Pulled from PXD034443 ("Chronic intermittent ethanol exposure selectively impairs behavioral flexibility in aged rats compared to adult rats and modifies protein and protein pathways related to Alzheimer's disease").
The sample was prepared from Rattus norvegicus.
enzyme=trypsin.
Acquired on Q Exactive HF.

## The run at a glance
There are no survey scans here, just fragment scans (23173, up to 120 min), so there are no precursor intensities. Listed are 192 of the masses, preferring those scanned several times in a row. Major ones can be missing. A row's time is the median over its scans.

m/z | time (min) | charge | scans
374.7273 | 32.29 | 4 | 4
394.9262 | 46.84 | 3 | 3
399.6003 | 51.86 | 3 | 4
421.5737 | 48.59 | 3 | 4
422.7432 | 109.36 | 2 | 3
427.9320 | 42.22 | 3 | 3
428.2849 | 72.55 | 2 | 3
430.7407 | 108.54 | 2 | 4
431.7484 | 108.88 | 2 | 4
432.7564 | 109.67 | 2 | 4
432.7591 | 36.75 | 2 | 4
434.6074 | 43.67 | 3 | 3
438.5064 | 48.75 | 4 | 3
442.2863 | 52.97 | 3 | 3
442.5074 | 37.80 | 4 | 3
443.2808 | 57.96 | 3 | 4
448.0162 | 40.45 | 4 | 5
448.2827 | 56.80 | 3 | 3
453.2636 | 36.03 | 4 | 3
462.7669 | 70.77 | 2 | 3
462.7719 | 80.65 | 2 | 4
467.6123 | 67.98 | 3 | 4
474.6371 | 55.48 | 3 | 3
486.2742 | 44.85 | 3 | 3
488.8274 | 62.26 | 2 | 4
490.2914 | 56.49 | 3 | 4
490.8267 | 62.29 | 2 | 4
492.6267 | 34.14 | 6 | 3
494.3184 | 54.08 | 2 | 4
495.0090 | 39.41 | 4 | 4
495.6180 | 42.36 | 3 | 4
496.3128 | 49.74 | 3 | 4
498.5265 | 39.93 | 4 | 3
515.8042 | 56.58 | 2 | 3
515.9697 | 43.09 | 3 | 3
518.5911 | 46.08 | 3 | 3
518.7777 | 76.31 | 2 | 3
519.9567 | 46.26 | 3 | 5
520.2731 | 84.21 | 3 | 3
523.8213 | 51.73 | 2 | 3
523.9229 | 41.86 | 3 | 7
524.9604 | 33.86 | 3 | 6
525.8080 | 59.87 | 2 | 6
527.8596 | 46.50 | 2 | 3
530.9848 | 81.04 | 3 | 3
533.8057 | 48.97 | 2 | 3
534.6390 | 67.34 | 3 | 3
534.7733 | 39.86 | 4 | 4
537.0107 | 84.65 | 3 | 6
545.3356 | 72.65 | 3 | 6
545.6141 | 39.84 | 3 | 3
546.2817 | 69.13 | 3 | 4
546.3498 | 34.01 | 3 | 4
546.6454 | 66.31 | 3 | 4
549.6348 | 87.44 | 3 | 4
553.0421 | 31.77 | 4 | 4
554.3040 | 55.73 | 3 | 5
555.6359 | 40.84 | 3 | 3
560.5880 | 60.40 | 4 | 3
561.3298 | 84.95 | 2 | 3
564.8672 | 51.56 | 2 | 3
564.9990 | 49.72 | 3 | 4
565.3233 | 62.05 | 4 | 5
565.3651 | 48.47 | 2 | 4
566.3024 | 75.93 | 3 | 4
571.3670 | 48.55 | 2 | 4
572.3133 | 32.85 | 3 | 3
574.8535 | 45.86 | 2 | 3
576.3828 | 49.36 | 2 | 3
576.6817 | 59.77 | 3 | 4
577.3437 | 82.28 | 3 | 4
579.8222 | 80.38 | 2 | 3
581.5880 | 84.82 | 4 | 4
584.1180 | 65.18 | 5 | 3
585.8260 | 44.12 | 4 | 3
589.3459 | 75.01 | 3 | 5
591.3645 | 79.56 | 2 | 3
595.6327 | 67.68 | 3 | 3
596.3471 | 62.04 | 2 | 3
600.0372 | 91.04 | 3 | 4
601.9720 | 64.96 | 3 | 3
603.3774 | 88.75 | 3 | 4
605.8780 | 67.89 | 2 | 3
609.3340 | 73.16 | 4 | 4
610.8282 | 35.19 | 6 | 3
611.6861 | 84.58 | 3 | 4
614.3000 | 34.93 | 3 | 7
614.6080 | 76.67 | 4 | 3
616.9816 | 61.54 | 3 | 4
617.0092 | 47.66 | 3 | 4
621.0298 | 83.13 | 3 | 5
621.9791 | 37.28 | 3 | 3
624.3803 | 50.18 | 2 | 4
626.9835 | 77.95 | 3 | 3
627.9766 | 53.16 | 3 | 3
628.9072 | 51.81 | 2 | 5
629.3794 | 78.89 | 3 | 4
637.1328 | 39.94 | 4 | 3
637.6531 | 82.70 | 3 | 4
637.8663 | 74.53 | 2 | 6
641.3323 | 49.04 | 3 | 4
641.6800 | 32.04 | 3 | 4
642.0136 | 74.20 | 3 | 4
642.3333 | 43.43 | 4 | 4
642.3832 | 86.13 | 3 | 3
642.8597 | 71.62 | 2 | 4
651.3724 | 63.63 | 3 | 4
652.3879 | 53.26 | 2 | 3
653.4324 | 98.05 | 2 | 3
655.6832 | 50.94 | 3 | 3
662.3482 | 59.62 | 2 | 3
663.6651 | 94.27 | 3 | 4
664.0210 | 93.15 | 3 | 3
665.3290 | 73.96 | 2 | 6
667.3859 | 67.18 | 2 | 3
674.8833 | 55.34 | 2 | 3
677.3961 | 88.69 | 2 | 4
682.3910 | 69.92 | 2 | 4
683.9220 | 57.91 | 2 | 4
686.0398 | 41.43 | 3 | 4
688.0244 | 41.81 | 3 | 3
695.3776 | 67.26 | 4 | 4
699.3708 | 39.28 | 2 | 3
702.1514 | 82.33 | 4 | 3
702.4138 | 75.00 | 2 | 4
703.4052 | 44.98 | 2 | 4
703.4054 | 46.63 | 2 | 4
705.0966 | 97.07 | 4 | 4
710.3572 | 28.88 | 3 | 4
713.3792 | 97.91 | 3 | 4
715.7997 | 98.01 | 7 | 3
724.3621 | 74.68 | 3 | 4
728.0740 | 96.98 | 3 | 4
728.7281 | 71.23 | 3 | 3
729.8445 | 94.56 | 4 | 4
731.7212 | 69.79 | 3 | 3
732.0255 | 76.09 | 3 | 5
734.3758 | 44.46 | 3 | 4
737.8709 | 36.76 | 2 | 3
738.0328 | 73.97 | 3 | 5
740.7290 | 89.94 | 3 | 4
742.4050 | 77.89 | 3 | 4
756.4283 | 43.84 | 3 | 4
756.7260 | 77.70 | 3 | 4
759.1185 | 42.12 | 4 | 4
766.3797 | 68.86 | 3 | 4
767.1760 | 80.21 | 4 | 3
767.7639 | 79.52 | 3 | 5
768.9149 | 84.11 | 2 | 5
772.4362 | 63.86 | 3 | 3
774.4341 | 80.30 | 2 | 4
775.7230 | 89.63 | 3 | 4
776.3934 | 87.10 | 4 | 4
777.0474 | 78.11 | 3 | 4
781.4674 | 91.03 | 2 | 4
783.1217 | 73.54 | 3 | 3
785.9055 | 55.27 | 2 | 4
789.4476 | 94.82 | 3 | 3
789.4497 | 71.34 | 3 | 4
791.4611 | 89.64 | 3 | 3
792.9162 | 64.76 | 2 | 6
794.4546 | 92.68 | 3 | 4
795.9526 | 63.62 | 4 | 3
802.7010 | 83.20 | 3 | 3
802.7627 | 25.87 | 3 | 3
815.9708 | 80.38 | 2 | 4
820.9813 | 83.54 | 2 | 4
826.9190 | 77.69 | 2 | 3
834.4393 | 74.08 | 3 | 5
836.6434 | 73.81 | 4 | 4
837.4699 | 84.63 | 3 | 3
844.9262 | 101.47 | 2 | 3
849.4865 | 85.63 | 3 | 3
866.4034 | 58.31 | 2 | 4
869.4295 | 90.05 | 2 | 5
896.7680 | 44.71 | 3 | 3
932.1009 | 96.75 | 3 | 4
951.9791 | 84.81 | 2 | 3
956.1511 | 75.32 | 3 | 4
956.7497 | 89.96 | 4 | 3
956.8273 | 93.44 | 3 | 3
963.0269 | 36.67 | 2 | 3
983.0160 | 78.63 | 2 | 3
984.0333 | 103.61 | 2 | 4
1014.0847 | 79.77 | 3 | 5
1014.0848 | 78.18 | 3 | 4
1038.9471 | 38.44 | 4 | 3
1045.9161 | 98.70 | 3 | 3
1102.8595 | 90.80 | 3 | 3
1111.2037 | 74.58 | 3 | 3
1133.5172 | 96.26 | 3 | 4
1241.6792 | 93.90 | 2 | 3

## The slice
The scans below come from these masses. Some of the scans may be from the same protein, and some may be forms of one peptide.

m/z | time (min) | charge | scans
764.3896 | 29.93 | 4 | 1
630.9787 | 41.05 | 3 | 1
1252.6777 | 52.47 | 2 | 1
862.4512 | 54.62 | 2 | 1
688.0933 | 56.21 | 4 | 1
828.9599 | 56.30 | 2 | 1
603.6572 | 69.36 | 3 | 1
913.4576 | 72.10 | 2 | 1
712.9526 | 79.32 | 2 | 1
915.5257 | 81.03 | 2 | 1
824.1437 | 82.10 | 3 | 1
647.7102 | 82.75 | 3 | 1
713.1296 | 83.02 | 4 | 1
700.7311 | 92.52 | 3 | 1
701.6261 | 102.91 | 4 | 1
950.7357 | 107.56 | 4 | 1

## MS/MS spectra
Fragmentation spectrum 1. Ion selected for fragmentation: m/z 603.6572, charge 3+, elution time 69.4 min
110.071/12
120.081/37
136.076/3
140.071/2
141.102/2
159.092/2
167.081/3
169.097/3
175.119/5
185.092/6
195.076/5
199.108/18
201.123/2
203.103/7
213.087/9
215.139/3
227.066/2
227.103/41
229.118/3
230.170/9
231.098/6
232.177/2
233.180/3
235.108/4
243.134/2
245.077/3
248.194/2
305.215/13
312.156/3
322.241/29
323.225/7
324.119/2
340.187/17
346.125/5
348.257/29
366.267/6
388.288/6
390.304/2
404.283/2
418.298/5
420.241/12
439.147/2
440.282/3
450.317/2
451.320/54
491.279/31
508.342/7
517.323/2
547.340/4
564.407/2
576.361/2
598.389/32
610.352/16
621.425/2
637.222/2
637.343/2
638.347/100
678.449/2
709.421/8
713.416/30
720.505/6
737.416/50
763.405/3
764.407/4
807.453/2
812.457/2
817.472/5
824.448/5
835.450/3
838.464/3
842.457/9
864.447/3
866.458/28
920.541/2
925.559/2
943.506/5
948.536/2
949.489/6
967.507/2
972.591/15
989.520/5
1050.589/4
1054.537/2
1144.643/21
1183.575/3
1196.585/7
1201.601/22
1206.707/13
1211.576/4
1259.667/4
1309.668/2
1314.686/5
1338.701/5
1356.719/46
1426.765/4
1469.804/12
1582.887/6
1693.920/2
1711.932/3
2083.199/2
Candidate: (tmtpro)-DAFVETEDFK(tmtpro) (prob. 99%)
Protein: Sphingomyelin phosphodiesterase 2 (Smpd2, Q9ET64)
Fragment assignments: 638.35 is b(3), 451.32 is y(1), 737.42 is b(4), 120.08 is imm. F, 598.39 is y(2), 491.28 is b(2), 713.42 is y(3), 866.46 is b(5), 610.35 is a(3), 305.22 is tag ion, 420.24 is b(1), 213.09 is internal ET-H2O, 842.46 is y(4), 709.42 is a(4), 203.10 is internal ET-CO, 231.10 is internal ET, 949.49 is b(6)-H2O, 346.13 is internal TED, 943.51 is y(5), 824.45 is y(4)-H2O, 1211.58 is b(8), 229.12 is internal VE, 1183.58 is a(8), 838.46 is a(5), 245.08 is internal ED, 967.51 is b(6), 201.12 is internal VE-CO, 227.07 is internal ED-H2O, 1054.54 is y(6)-H2O

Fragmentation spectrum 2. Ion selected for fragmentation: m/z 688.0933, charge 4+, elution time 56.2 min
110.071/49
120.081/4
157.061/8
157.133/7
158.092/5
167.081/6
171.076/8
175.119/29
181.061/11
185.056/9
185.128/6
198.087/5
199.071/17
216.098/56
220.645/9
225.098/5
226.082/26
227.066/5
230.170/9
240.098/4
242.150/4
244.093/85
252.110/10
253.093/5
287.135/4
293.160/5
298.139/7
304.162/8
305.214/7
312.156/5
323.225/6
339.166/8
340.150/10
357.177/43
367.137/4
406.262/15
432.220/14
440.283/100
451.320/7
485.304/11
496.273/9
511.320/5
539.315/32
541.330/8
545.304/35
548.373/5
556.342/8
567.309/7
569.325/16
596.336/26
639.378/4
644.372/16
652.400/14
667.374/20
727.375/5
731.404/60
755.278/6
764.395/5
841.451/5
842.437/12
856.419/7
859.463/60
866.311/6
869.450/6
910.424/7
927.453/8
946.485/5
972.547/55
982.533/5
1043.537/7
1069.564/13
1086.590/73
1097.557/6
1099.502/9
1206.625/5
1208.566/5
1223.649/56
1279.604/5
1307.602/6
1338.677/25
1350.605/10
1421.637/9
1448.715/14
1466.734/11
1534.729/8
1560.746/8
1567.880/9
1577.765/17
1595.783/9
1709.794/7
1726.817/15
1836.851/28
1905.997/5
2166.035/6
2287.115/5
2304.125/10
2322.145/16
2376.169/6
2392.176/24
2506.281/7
Candidate: (tmtpro)-NELAYQMEQDHNLQSVLQER (prob. 99%)
Protein: ATP-dependent RNA helicase A (Dhx9, A0A8I6ABZ7)
Fragment assignments: 244.09 is internal QD, 1086.59 is y(9), 731.40 is y(6), 859.46 is y(7), 1223.65 is y(10), 216.10 is internal QS, 972.55 is y(8), 110.07 is imm. H, 545.30 is y(4), 175.12 is y(1), 1836.85 is y(15)-H2O, 1338.68 is y(11), 1577.77 is y(13)-H2O, 644.37 is y(5), 1726.82 is y(14), 432.22 is y(3), 1448.72 is y(12)-H2O, 1069.56 is y(9)-NH3, 842.44 is y(7)-NH3, 1466.73 is y(12), 252.11 is internal HN, 1595.78 is y(13), 304.16 is y(2), 157.13 is internal LA-CO, 305.21 is tag ion, 1709.79 is y(14)-NH3, 185.13 is internal LA, 253.09 is internal DH, 1279.60 is b(19)-NH3++, 225.10 is internal DH-CO, 158.09 is y(1)-NH3, 198.09 is internal QS-H2O, 1206.63 is y(10)-NH3, 841.45 is y(7)-H2O, 287.14 is y(2)-NH3, 367.14 is internal DHN, 242.15 is internal LQ

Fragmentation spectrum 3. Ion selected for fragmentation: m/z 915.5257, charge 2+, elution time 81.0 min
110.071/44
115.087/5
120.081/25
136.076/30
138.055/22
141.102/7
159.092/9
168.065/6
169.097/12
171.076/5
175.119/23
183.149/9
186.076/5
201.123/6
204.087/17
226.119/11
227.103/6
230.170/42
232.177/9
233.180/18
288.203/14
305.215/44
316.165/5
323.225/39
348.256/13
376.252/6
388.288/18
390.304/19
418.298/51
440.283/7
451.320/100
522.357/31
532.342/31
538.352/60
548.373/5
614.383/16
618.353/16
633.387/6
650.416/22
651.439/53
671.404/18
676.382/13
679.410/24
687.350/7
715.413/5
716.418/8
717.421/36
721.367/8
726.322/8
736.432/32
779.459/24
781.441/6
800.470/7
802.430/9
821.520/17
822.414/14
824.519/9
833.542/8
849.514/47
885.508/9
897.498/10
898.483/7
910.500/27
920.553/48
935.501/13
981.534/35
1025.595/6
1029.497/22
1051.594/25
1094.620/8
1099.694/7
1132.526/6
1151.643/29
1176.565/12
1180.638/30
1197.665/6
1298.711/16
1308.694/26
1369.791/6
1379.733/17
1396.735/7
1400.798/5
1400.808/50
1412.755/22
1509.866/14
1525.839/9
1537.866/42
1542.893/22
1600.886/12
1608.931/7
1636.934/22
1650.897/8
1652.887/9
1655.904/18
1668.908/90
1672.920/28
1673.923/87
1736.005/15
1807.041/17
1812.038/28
Candidate: (tmtpro)-LNFGLAMEQAK(tmtpro) (prob. 99%)
Protein: Triokinase/FMN cyclase (Tkfc, Q4KLZ6)
Fragment assignments: 451.32 is y(1), 418.30 is b(1), 920.55 is b(6), 849.51 is b(5), 305.22 is tag ion, 981.53 is y(6), 736.43 is b(4), 522.36 is y(2), 532.34 is b(2), 1180.64 is b(8), 1151.64 is y(8), 910.50 is y(5), 1308.69 is b(9), 1051.59 is b(7), 120.08 is imm. F, 779.46 is y(4), 679.41 is b(3), 1412.76 is y(10), 650.42 is y(3), 390.30 is a(1), 821.52 is a(5), 1379.73 is b(10), 1298.71 is y(9), 1094.62 is y(7), 633.39 is y(3)-NH3

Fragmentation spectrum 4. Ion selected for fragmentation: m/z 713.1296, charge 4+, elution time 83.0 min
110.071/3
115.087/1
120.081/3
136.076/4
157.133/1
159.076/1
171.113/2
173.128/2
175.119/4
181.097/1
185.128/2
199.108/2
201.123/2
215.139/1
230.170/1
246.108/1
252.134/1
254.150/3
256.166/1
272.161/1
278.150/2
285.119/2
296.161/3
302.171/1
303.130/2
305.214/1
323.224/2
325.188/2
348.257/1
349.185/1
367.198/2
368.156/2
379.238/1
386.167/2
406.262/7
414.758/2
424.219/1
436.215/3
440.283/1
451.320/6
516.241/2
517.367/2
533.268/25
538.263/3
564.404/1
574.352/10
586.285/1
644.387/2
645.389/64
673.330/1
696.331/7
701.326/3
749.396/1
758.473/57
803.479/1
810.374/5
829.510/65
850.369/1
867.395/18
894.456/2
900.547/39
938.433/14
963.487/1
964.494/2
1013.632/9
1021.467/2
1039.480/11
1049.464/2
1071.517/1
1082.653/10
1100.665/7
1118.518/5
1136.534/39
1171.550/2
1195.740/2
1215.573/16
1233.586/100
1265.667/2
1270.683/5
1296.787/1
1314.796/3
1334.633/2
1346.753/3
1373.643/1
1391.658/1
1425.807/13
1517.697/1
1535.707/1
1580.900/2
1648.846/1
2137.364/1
Candidate: (tmtpro)-TPAALAALSLTGSGTPPTAGNYPSSSR (prob. 99%)
Protein: Serine/arginine repetitive matrix 2 (Srrm2, A0A8I6A2Y2)
Fragment assignments: 1233.59 is y(12), 829.51 is b(6), 645.39 is b(4), 758.47 is b(5), 900.55 is b(7), 1136.53 is y(11), 533.27 is y(5), 867.40 is y(8), 1215.57 is y(12)-H2O, 938.43 is y(9), 1039.48 is y(10), 1082.65 is b(9)-H2O, 574.35 is b(3), 1013.63 is b(8), 696.33 is y(6), 1100.67 is b(9), 406.26 is b(1), 1118.52 is y(11)-H2O, 810.37 is y(7), 136.08 is imm. Y, 175.12 is y(1), 254.15 is internal ALS-H2O, 296.16 is internal TPP, 1314.80 is b(11), 538.26 is internal PPTAGN, 436.22 is y(4), 201.12 is internal LS, 1195.74 is b(10)-H2O, 199.11 is internal TP, 171.11 is internal TP-CO, 173.13 is internal LS-CO, 367.20 is internal PPTA, 516.24 is y(5)-NH3, 1334.63 is y(13), 185.13 is internal AL, 278.15 is internal TPP-H2O, 303.13 is internal TGSG, 1021.47 is y(10)-H2O, 1391.66 is y(14), 349.19 is y(3), 215.14 is internal LT, 159.08 is internal TG, 305.21 is tag ion, 1517.70 is y(16)-H2O, 1373.64 is y(14)-H2O, 272.16 is internal ALS, 1535.71 is y(16), 256.17 is internal AAL, 157.13 is internal AL-CO, 302.17 is internal SLT, 181.10 is internal TP-H2O, 424.22 is internal PPTAG, 246.11 is internal TGS, 850.37 is y(8)-NH3, 1296.79 is b(11)-H2O

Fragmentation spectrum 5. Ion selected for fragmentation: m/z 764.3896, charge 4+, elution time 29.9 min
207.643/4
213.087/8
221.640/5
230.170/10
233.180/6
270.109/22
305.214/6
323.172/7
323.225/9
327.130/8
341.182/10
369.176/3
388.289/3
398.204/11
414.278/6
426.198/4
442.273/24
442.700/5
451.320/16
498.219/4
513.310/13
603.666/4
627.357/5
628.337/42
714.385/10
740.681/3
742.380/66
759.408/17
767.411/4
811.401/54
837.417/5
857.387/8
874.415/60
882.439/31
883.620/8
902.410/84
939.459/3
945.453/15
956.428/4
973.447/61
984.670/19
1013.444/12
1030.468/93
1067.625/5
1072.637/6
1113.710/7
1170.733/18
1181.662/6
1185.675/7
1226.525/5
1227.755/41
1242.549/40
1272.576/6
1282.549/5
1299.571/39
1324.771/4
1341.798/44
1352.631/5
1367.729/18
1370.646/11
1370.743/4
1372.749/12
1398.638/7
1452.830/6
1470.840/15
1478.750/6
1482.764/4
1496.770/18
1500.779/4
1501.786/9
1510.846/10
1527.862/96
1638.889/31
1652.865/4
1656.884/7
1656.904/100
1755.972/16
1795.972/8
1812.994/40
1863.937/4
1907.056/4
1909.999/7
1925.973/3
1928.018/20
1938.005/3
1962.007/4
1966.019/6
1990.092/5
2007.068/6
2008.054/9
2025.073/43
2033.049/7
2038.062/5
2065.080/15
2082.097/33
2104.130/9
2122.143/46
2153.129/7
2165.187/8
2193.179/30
Candidate: (tmtpro)-HADNC(cam)AGPDGVEGENGGETK(tmtpro)K(tmtpro) (prob. 99%)
Protein: Transcriptional repressor CTCF (Ctcf, Q9R1D1)
Fragment assignments: 1656.90 is y(10), 1527.86 is y(9), 1030.47 is b(7), 902.41 is b(5), 742.38 is b(4), 973.45 is b(6), 874.42 is a(5), 1341.80 is y(7), 2025.07 is y(14), 628.34 is b(3), 1227.76 is y(6), 1242.55 is b(9), 1812.99 is y(12), 1299.57 is b(10), 2082.10 is y(15), 1638.89 is y(10)-H2O, 442.27 is b(1), 270.11 is internal GPD, 1928.02 is y(13), 984.67 is y(3), 1170.73 is y(5), 1755.97 is y(11), 451.32 is y(1), 1470.84 is y(8), 945.45 is a(6), 2065.08 is y(15)-NH3, 513.31 is b(2), 1013.44 is b(7)-NH3, 1370.65 is a(11), 1510.85 is y(9)-NH3, 714.39 is a(4), 2008.05 is y(14)-NH3, 327.13 is internal GPDG, 883.62 is y(2), 213.09 is internal PD, 1795.97 is y(12)-NH3, 1910.00 is y(13)-H2O, 1113.71 is y(4), 1398.64 is b(11), 2153.13 is y(16), 305.21 is tag ion, 2007.07 is y(14)-H2O, 1452.83 is y(8)-H2O, 414.28 is a(1), 442.70 is b(5)-H2O++, 221.64 is b(1)++, 1282.55 is b(10)-NH3, 1324.77 is y(7)-NH3, 956.43 is b(6)-NH3, 498.22 is internal PDGVE, 369.18 is internal PDGV

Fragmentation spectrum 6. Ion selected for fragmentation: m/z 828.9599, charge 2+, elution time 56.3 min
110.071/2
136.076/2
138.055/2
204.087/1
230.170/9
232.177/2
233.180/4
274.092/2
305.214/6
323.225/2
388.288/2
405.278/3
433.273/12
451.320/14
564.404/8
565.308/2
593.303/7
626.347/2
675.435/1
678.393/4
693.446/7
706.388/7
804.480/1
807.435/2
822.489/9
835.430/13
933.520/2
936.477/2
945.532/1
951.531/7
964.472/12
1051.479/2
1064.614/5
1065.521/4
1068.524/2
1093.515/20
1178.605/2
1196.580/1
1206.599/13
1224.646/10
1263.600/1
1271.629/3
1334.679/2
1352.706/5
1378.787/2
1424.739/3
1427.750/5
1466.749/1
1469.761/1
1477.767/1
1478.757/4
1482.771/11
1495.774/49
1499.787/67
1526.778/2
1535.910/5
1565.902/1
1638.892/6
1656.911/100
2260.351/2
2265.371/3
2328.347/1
Candidate: (tmtpro)-QC(cam)LEEELK(tmtpro) (prob. 99%)
Protein: Rho guanine nucleotide exchange factor 6 (Arhgef6, Q5XXR3)
Fragment assignments: 1656.91 is prec, 1093.52 is b(6), 451.32 is y(1), 1206.60 is b(7), 835.43 is b(4), 964.47 is b(5), 433.27 is b(1), 1224.65 is y(7), 822.49 is y(4), 564.40 is y(2), 951.53 is y(5), 706.39 is b(3), 593.30 is b(2), 693.45 is y(3), 305.21 is tag ion, 1064.61 is y(6), 1065.52 is a(6), 678.39 is a(3), 405.28 is a(1), 565.31 is a(2), 807.44 is a(4), 936.48 is a(5), 1178.61 is a(7), 933.52 is y(5)-H2O, 804.48 is y(4)-H2O, 675.44 is y(3)-H2O

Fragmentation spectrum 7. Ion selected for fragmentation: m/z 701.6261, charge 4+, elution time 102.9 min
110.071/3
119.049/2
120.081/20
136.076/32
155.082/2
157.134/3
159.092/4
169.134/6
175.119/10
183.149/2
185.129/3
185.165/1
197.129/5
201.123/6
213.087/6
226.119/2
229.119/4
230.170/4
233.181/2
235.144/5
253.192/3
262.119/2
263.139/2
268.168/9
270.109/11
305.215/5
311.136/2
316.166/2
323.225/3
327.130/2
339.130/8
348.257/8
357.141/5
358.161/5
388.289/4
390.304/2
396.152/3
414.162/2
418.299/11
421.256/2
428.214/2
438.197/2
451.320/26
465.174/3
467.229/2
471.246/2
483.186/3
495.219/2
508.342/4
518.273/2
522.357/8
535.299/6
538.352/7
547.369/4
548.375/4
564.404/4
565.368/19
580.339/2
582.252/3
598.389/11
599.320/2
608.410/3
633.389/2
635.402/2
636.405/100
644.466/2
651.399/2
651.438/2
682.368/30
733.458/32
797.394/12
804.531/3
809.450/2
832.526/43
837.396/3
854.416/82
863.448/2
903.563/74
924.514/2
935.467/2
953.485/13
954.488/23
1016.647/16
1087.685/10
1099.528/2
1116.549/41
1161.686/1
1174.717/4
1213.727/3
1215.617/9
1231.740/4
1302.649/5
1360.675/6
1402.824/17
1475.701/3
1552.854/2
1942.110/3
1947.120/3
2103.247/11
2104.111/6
Candidate: (tmtpro)-LFAPVALASGPDGSVYVGDFNFVR with an M+1 precursor (prob. 99%)
Protein: Teneurin transmembrane protein 1 (Tenm1, A0ABK0LR19)
Fragment assignments: 636.41 is b(3), 854.42 is y(7), 903.56 is b(6), 832.53 is b(5), 1116.55 is y(9), 733.46 is b(4), 136.08 is imm. Y, 682.37 is y(5), 954.49 is y(8) 13C, 120.08 is imm. F, 565.37 is b(2), 1016.65 is b(7), 953.49 is y(8), 797.39 is y(6), 418.30 is b(1), 270.11 is internal GPD, 175.12 is y(1), 1087.69 is b(8), 1215.62 is y(10), 268.17 is internal APV, 213.09 is internal PD, 169.13 is internal PV-CO, 535.30 is y(4), 357.14 is internal SGPD, 305.22 is tag ion, 235.14 is internal VY-CO, 197.13 is internal PV, 1302.65 is y(11), 1174.72 is b(9), 1231.74 is b(10), 185.13 is internal AL, 804.53 is a(5), 837.40 is y(7)-NH3, 608.41 is a(3), 157.13 is internal AL-CO, 1213.73 is b(10)-H2O, 390.30 is a(1), 327.13 is internal GPDG, 262.12 is internal FN, 421.26 is y(3), 263.14 is internal VY, 316.17 is internal FAP, 155.08 is internal GP, 518.27 is y(4)-NH3, 1099.53 is y(9)-NH3, 935.47 is y(8)-H2O

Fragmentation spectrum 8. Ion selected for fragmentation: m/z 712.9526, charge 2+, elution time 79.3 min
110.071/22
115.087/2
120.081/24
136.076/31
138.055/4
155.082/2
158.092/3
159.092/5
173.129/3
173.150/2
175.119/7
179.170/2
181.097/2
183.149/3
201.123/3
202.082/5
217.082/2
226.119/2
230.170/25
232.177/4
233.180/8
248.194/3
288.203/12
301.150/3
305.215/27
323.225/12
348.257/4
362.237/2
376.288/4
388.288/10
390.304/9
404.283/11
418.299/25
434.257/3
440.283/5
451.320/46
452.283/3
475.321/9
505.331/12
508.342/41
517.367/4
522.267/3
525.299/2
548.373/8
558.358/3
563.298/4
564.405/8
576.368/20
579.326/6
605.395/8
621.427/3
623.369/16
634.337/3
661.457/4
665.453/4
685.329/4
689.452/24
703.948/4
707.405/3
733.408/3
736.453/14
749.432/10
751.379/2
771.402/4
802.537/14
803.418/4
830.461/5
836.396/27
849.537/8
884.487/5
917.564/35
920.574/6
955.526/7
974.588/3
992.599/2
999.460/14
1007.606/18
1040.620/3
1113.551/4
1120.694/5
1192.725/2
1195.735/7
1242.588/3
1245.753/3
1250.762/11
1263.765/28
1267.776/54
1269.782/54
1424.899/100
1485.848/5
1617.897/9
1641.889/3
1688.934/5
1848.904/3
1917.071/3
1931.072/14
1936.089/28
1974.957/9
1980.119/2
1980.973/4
Candidate: (tmtpro)-LSALLDGK(tmtpro) (prob. 98%)
Protein: Non-selective voltage-gated ion channel VDAC1 (Vdac1, Q9Z2L0) (or a close relative)
Fragment assignments: 1424.90 is prec, 451.32 is y(1), 508.34 is y(2), 917.56 is b(6), 305.22 is tag ion, 418.30 is b(1), 689.45 is b(4), 576.37 is b(3), 1007.61 is y(7), 623.37 is y(3), 736.45 is y(4), 802.54 is b(5), 505.33 is b(2), 390.30 is a(1), 849.54 is y(5), 548.37 is a(3), 920.57 is y(6), 703.95 is prec-H2O++, 661.46 is a(4), 974.59 is b(7), 558.36 is b(3)-H2O

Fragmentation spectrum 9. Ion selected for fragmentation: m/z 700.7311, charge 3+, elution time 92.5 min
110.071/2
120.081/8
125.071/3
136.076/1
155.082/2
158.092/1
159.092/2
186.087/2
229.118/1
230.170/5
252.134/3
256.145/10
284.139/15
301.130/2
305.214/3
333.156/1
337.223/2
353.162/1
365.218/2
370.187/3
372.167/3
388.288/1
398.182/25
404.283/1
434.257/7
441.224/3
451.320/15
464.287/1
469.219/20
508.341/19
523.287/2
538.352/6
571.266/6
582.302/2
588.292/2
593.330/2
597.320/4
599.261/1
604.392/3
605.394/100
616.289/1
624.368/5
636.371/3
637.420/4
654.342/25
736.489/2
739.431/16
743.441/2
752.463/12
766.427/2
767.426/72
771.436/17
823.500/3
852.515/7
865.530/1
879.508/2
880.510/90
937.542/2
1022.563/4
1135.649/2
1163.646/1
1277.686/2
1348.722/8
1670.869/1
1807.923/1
Candidate: (tmtpro)-Q(deam)YGIIPWNAFPGK(tmtpro) (prob. 99%)
Protein: Glycoprotein m6b (Gpm6b, A0A0G2JZB8)
Fragment assignments: 605.39 is y(3), 880.51 is b(5), 767.43 is b(4), 654.34 is b(3), 398.18 is internal PWN, 469.22 is internal PWNA, 508.34 is y(2), 739.43 is a(4), 284.14 is internal PW, 451.32 is y(1), 752.46 is y(4), 256.15 is internal PW-CO, 1348.72 is b(9), 120.08 is imm. F, 852.52 is a(5), 434.26 is b(1), 597.32 is b(2), 305.21 is tag ion, 823.50 is y(5), 372.17 is internal WNA, 1277.69 is b(8), 159.09 is imm. W, 301.13 is internal WN, 1135.65 is a(7), 937.54 is y(6), 186.09 is internal NA, 155.08 is internal PG, 158.09 is internal NA-CO, 1163.65 is b(7), 333.16 is internal NAF, 616.29 is internal PWNAF, 136.08 is imm. Y

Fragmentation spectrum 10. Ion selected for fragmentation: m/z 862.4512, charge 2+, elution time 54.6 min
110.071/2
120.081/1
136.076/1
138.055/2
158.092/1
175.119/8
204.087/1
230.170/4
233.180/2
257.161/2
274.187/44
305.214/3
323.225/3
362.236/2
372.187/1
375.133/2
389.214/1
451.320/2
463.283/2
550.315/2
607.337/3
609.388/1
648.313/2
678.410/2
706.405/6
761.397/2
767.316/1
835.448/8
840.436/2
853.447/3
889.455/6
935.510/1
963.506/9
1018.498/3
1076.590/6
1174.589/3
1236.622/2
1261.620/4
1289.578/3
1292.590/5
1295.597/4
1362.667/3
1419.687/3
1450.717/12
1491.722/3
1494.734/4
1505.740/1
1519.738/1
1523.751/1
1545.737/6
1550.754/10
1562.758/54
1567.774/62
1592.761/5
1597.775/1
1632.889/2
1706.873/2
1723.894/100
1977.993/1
Candidate: (tmtpro)-GTSGVEQIC(cam)VDVR (prob. 99%)
Protein: Glycoprotein m6b (Gpm6b, A0A0G2JZB8)
Fragment assignments: 1723.89 is prec, 274.19 is y(2), 1450.72 is b(11), 963.51 is b(7), 835.45 is b(6), 175.12 is y(1), 706.41 is b(5), 889.46 is y(7), 1076.59 is b(8), 1261.62 is y(11), 1174.59 is y(10), 1018.50 is y(8), 1362.67 is y(12), 853.45 is prec-H2O++, 607.34 is b(4), 305.21 is tag ion, 648.31 is y(5), 362.24 is b(1), 463.28 is b(2), 1236.62 is b(9), 257.16 is y(2)-NH3, 761.40 is y(6), 678.41 is a(5), 550.32 is b(3), 375.13 is internal C(cam)VD, 935.51 is a(7), 158.09 is y(1)-NH3, 372.19 is y(3)-NH3, 389.21 is y(3)

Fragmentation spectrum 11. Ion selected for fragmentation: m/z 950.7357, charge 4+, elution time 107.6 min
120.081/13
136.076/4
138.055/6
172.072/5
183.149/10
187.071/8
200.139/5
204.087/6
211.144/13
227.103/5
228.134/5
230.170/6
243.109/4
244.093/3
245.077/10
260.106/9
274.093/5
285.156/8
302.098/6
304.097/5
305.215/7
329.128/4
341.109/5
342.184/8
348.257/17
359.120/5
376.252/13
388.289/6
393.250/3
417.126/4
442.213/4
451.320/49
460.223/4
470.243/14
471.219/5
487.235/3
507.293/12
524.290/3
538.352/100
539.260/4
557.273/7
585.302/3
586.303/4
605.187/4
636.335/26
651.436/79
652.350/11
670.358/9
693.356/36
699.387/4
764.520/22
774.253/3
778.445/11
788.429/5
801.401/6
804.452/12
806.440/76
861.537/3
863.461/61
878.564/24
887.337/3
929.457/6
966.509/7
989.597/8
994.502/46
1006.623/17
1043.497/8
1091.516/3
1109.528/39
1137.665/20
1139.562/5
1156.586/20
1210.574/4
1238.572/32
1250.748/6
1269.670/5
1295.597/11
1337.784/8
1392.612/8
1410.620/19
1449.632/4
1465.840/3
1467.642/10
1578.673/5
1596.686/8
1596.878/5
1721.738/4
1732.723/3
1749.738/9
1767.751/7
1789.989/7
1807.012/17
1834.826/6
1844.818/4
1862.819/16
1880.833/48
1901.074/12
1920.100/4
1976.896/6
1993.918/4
Candidate: (tmtpro)-AMEGLGMDEGDGEGNILPIMQSLMQNLLSK(tmtpro) (prob. 99%)
Protein: Peroxisomal biogenesis factor 19 (Pex19, Q9QYU1)
Fragment assignments: 538.35 is y(2), 651.44 is y(3), 806.44 is b(5), 863.46 is b(6), 451.32 is y(1), 1880.83 is b(16), 994.50 is b(7), 1109.53 is b(8), 693.36 is b(4), 1238.57 is b(9), 636.34 is b(3), 878.56 is y(5), 764.52 is y(4), 1137.67 is y(7), 1410.62 is b(11), 1006.62 is y(6), 1807.01 is y(13), 348.26 is a(1), 1862.82 is b(16)-H2O, 470.24 is internal PIMQ, 376.25 is b(1), 211.14 is internal LP, 507.29 is b(2), 778.45 is a(5), 1295.60 is b(10), 1467.64 is b(12), 183.15 is internal LP-CO, 245.08 is internal DE, 260.11 is internal MQ, 1749.74 is b(15)-H2O, 670.36 is internal PIMQSL, 285.16 is internal GNI, 342.18 is internal PIM, 989.60 is y(6)-NH3, 1596.69 is b(13), 187.07 is internal EG, 1337.78 is y(9), 1392.61 is b(11)-H2O, 557.27 is internal PIMQS, 305.22 is tag ion, 1767.75 is b(15), 966.51 is a(7), 1789.99 is y(13)-NH3, 1250.75 is y(8), 302.10 is internal DEG, 1976.90 is b(17)-NH3, 304.10 is internal GMD, 200.14 is internal NI-CO, 228.13 is internal NI, 172.07 is internal GN, 1578.67 is b(13)-H2O, 1596.88 is y(11), 359.12 is internal EGDG, 788.43 is b(5)-H2O, 1920.10 is y(14), 417.13 is internal DEGD, 1449.63 is b(12)-H2O, 1993.92 is b(17), 1210.57 is a(9), 243.11 is internal QN, 460.22 is internal IMQS, 1465.84 is y(10), 1091.52 is b(8)-H2O, 244.09 is internal GEG, 487.24 is internal LMQN, 861.54 is y(5)-NH3

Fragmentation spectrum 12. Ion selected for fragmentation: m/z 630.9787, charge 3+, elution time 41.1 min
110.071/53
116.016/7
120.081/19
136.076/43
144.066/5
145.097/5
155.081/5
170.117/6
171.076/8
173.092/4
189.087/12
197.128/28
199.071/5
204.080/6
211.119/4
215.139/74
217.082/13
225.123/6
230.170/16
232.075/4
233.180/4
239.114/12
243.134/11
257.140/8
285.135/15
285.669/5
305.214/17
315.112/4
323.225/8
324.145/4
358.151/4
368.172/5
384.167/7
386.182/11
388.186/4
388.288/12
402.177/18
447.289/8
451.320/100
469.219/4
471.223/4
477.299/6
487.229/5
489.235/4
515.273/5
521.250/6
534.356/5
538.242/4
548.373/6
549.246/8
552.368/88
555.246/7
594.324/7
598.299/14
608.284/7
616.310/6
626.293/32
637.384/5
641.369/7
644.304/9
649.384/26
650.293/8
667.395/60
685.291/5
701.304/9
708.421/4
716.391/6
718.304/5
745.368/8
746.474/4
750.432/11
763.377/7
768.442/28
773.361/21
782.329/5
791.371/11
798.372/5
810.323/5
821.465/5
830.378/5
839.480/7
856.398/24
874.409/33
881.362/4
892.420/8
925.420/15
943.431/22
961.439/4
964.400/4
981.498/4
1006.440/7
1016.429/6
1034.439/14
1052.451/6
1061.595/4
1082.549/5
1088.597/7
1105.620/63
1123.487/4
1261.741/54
Candidate: EIYTHFTC(cam)ATDTK(tmtpro) (prob. 99%)
Protein: Guanine nucleotide-binding protein G(i) subunit alpha-1 (Gnai1, P10824) (or a close relative)
Fragment assignments: 451.32 is y(1), 552.37 is y(2), 215.14 is a(2), 667.40 is y(3), 110.07 is imm. H, 136.08 is imm. Y, 874.41 is b(7)-H2O, 626.29 is b(5)-H2O, 768.44 is y(4), 649.38 is y(3)-H2O, 773.36 is b(6)-H2O, 120.08 is imm. F, 402.18 is internal YTH, 305.21 is tag ion, 285.14 is internal HF, 1034.44 is b(8)-H2O, 217.08 is internal TD, 239.11 is internal TH, 189.09 is internal TD-CO, 750.43 is y(4)-H2O, 386.18 is internal THF, 243.13 is b(2), 791.37 is b(6), 644.30 is b(5), 257.14 is internal HF-CO, 892.42 is b(7), 549.25 is internal YTHF, 839.48 is y(5), 384.17 is internal YTH-H2O, 763.38 is a(6), 1052.45 is b(8), 616.31 is a(5), 225.12 is b(2)-H2O, 204.08 is internal C(cam)A-CO, 1082.55 is y(7)-H2O, 155.08 is internal AT-H2O, 487.23 is internal THFT, 821.47 is y(5)-H2O, 199.07 is internal TD-H2O, 145.10 is internal AT-CO, 534.36 is y(2)-H2O, 368.17 is internal THF-H2O, 173.09 is internal AT, 232.08 is internal C(cam)A, 211.12 is internal TH-CO, 388.19 is b(3)-H2O, 489.24 is b(4)-H2O, 981.50 is y(6)-H2O, 1123.49 is b(9)

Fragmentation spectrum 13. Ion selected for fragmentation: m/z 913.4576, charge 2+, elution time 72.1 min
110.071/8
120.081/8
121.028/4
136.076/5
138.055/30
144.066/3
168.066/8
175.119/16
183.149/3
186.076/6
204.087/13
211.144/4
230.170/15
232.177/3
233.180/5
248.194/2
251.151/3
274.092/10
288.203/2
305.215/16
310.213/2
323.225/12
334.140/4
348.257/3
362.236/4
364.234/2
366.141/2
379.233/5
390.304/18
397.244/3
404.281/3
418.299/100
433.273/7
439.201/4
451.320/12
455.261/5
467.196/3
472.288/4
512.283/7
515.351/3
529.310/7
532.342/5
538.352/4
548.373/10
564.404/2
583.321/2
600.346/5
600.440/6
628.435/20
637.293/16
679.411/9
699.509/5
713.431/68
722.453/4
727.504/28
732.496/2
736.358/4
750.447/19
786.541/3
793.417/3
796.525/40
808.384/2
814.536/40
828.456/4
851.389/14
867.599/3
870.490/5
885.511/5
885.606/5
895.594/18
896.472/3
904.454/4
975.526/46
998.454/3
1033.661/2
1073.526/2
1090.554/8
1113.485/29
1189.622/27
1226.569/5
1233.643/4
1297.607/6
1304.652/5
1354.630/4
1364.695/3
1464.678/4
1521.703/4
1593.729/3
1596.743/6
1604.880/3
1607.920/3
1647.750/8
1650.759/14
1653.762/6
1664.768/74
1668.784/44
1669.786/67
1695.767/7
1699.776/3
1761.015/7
Candidate: (tmtpro)-GC(cam)DVDFDIAGPSIR (prob. 99%)
Protein: Non-selective voltage-gated ion channel VDAC1 (Vdac1, Q9Z2L0)
Fragment assignments: 713.43 is y(7), 975.53 is y(9), 1113.49 is b(7), 1189.62 is y(11), 305.22 is tag ion, 175.12 is y(1), 637.29 is b(3), 851.39 is b(5), 1090.55 is y(10), 120.08 is imm. F, 512.28 is y(5)-NH3, 529.31 is y(5), 1297.61 is b(9), 600.35 is y(6), 1226.57 is b(8), 1304.65 is y(12), 455.26 is y(4)-NH3, 736.36 is b(4), 1464.68 is y(13), 1354.63 is b(10), 828.46 is y(8), 362.24 is b(1), 472.29 is y(4), 904.45 is prec-H2O++, 998.45 is b(6), 1073.53 is y(10)-NH3, 583.32 is y(6)-NH3, 288.20 is y(2)

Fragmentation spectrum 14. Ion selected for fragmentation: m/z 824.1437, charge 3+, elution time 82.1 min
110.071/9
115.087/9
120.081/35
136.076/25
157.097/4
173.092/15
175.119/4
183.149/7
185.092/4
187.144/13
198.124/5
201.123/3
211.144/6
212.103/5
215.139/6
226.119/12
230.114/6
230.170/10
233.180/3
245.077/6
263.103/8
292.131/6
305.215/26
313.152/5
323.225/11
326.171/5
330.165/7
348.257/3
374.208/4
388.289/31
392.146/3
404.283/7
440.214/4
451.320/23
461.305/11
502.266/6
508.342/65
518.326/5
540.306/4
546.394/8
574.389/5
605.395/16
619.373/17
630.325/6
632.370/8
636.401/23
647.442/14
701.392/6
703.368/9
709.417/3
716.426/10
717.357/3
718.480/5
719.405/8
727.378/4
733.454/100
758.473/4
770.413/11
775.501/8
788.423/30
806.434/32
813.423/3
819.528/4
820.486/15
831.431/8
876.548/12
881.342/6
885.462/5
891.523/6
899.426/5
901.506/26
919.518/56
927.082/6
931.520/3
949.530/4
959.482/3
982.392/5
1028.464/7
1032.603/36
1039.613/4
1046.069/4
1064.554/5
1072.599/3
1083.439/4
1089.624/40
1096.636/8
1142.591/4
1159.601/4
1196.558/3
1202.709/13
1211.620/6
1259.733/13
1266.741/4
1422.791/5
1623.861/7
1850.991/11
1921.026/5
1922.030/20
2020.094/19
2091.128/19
Candidate: (tmtpro)-VNNSSLIGLGYTQTLK(tmtpro)PG (prob. 99%)
Protein: Non-selective voltage-gated ion channel VDAC1 (Vdac1, Q9Z2L0)
Fragment assignments: 919.52 is b(6), 1089.62 is b(8), 1032.60 is b(7), 806.43 is b(5), 788.42 is b(5)-H2O, 305.22 is tag ion, 901.51 is b(6)-H2O, 136.08 is imm. Y, 605.40 is y(3), 173.09 is y(2), 647.44 is internal TLK(tmtpro), 1202.71 is b(9), 1259.73 is b(10), 775.50 is internal QTLK(tmtpro), 719.41 is b(4), 632.37 is b(3), 404.28 is b(1), 891.52 is a(6), 701.39 is b(4)-H2O, 718.48 is y(4), 518.33 is b(2), 1422.79 is b(11), 819.53 is y(5), 1072.60 is b(8)-NH3

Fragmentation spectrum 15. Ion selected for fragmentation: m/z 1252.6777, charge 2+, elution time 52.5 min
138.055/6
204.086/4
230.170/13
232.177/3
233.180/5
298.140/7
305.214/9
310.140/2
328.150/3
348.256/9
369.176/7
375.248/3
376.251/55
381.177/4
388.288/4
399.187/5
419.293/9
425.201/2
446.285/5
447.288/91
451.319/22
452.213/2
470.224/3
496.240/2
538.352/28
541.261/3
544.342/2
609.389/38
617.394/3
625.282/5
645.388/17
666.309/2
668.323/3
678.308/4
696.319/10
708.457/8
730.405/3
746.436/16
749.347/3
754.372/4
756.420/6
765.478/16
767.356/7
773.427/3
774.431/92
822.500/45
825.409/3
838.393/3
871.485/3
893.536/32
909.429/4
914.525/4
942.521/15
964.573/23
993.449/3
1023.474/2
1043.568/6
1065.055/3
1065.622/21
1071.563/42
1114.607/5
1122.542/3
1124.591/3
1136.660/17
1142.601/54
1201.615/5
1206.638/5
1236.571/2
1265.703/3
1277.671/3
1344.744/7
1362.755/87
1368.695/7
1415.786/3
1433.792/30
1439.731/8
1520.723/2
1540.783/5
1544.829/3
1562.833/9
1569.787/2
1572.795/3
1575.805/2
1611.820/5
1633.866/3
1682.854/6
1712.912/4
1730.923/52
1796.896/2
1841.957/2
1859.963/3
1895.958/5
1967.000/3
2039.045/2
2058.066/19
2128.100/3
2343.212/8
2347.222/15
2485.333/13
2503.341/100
Candidate: (tmtpro)-AAPTEPAEAPEATAAGGVASK(tmtpro) (prob. 99%)
Protein: Triokinase/FMN cyclase (Tkfc, Q4KLZ6)
Fragment assignments: 774.43 is b(5), 447.29 is b(2), 1362.76 is y(12), 376.25 is b(1), 1142.60 is b(9), 1730.92 is y(16), 822.50 is y(6), 1071.56 is b(8), 609.39 is y(3), 893.54 is y(7), 1433.79 is y(13), 538.35 is y(2), 964.57 is y(8), 451.32 is y(1), 1065.62 is y(9), 2058.07 is y(19), 645.39 is b(4), 1136.66 is y(10), 765.48 is y(5), 746.44 is a(5), 942.52 is b(7), 305.21 is tag ion, 419.29 is a(2), 1562.83 is y(14), 348.26 is a(1), 708.46 is y(4), 1439.73 is b(12), 369.18 is internal PAEA, 298.14 is internal EPA, 1368.70 is b(11), 1344.74 is y(12)-H2O, 756.42 is b(5)-H2O, 1682.85 is b(15), 1043.57 is a(8), 1540.78 is b(13), 1114.61 is a(9), 1611.82 is b(14), 399.19 is internal APTE, 625.28 is internal PTEPAE, 1895.96 is b(18), 1712.91 is y(16)-H2O, 914.53 is a(7), 871.49 is b(6), 617.39 is a(4), 541.26 is internal PEATAA, 1065.06 is y(20)++, 328.15 is internal PTE, 1633.87 is y(15), 1265.70 is y(11), 1544.83 is y(14)-H2O, 1124.59 is b(9)-H2O, 1967.00 is b(19), 1859.96 is y(17), 470.22 is internal PEATA, 1415.79 is y(13)-H2O, 544.34 is b(3), 310.14 is internal PTE-H2O, 1841.96 is y(17)-H2O, 1796.90 is b(17), 496.24 is internal PTEPA, 425.20 is internal PTEP

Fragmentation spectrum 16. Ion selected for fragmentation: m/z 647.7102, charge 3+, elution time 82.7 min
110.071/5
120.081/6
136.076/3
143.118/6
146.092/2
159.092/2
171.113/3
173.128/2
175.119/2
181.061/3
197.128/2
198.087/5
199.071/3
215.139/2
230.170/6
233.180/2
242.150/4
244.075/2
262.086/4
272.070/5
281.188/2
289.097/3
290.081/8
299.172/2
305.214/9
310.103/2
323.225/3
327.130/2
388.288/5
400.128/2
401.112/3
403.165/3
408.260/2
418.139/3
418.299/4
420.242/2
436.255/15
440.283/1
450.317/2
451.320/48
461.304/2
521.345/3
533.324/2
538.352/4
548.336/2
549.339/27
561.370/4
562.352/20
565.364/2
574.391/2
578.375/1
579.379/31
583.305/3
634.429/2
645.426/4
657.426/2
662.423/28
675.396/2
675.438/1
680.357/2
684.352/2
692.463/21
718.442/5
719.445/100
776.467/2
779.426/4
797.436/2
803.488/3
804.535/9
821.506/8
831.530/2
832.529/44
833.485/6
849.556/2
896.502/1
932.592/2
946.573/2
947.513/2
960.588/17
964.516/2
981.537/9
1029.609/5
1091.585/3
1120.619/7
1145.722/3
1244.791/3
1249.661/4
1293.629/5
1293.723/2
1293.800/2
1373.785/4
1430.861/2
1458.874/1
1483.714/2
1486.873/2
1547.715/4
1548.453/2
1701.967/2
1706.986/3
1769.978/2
Candidate: (tmtpro)-MILGIQC(cam)ELQK(tmtpro) (prob. 99%)
Protein: Teneurin transmembrane protein 1 (Tenm1, A0ABK0LR19)
Fragment assignments: 719.45 is b(4), 451.32 is y(1), 832.53 is b(5), 579.38 is y(2), 662.42 is b(3), 549.34 is b(2), 692.46 is y(3), 562.35 is y(2)-NH3, 960.59 is b(6), 436.26 is b(1), 804.54 is a(5), 305.21 is tag ion, 981.54 is y(5), 290.08 is internal C(cam)E, 821.51 is y(4), 1120.62 is b(7), 143.12 is internal LG-CO, 272.07 is internal C(cam)E-H2O, 561.37 is y(2)-H2O, 262.09 is internal C(cam)E-CO, 1249.66 is b(8), 242.15 is internal IQ, 171.11 is internal LG, 403.17 is internal C(cam)EL, 521.35 is a(2), 289.10 is internal QC(cam), 418.14 is internal QC(cam)E, 1091.59 is y(6)-H2O, 803.49 is y(4)-H2O, 964.52 is y(5)-NH3, 408.26 is a(1), 400.13 is internal QC(cam)E-H2O, 932.59 is a(6), 634.43 is a(3), 299.17 is internal GIQ, 675.44 is y(3)-NH3

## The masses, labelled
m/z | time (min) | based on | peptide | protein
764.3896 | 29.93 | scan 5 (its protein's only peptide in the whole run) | (tmtpro)-HADNC(cam)AGPDGVEGENGGETK(tmtpro)K(tmtpro) | Ctcf (rests on one peptide)
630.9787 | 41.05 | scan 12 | EIYTHFTC(cam)ATDTK(tmtpro) | Gnai1 (or a close relative)
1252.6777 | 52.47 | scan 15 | (tmtpro)-AAPTEPAEAPEATAAGGVASK(tmtpro) | Tkfc
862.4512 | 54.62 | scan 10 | (tmtpro)-GTSGVEQIC(cam)VDVR | Gpm6b
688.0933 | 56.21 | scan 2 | (tmtpro)-NELAYQMEQDHNLQSVLQER | Dhx9
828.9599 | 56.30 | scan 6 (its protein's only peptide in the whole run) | (tmtpro)-QC(cam)LEEELK(tmtpro) | Arhgef6 (rests on one peptide)
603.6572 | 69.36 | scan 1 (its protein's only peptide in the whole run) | (tmtpro)-DAFVETEDFK(tmtpro) | Smpd2 (rests on one peptide)
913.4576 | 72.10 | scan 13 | (tmtpro)-GC(cam)DVDFDIAGPSIR | Vdac1
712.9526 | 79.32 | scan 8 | (tmtpro)-LSALLDGK(tmtpro) | Vdac1 (or a close relative)
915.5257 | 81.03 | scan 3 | (tmtpro)-LNFGLAMEQAK(tmtpro) | Tkfc
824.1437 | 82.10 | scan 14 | (tmtpro)-VNNSSLIGLGYTQTLK(tmtpro)PG | Vdac1
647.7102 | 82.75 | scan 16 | (tmtpro)-MILGIQC(cam)ELQK(tmtpro) | Tenm1
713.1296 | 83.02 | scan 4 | (tmtpro)-TPAALAALSLTGSGTPPTAGNYPSSSR | Srrm2
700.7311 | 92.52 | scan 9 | (tmtpro)-Q(deam)YGIIPWNAFPGK(tmtpro) | Gpm6b
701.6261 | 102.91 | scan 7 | (tmtpro)-LFAPVALASGPDGSVYVGDFNFVR with an M+1 precursor | Tenm1
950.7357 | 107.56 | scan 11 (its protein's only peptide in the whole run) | (tmtpro)-AMEGLGMDEGDGEGNILPIMQSLMQNLLSK(tmtpro) | Pex19 (rests on one peptide)

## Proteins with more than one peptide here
- Scans 3 and 15: 2 peptides of Triokinase/FMN cyclase (Tkfc, Q4KLZ6). These scans cover residues 116-126 and 352-372 of its 578 residues.
- Scans 7 and 16: 2 peptides of Teneurin transmembrane protein 1 (Tenm1, A0ABK0LR19). These scans cover residues 1193-1216 and 2510-2520 of its 2761 residues.
- Scans 8, 13 and 14: 3 peptides of Non-selective voltage-gated ion channel VDAC1 (Vdac1, Q9Z2L0). These scans cover residues 126-139, 237-254 and 259-266 of its 283 residues. 1 of the peptides could also come from a close relative.
- Scans 9 and 10: 2 peptides of Glycoprotein m6b (Gpm6b, A0A0G2JZB8). These scans cover residues 218-243 of its 328 residues.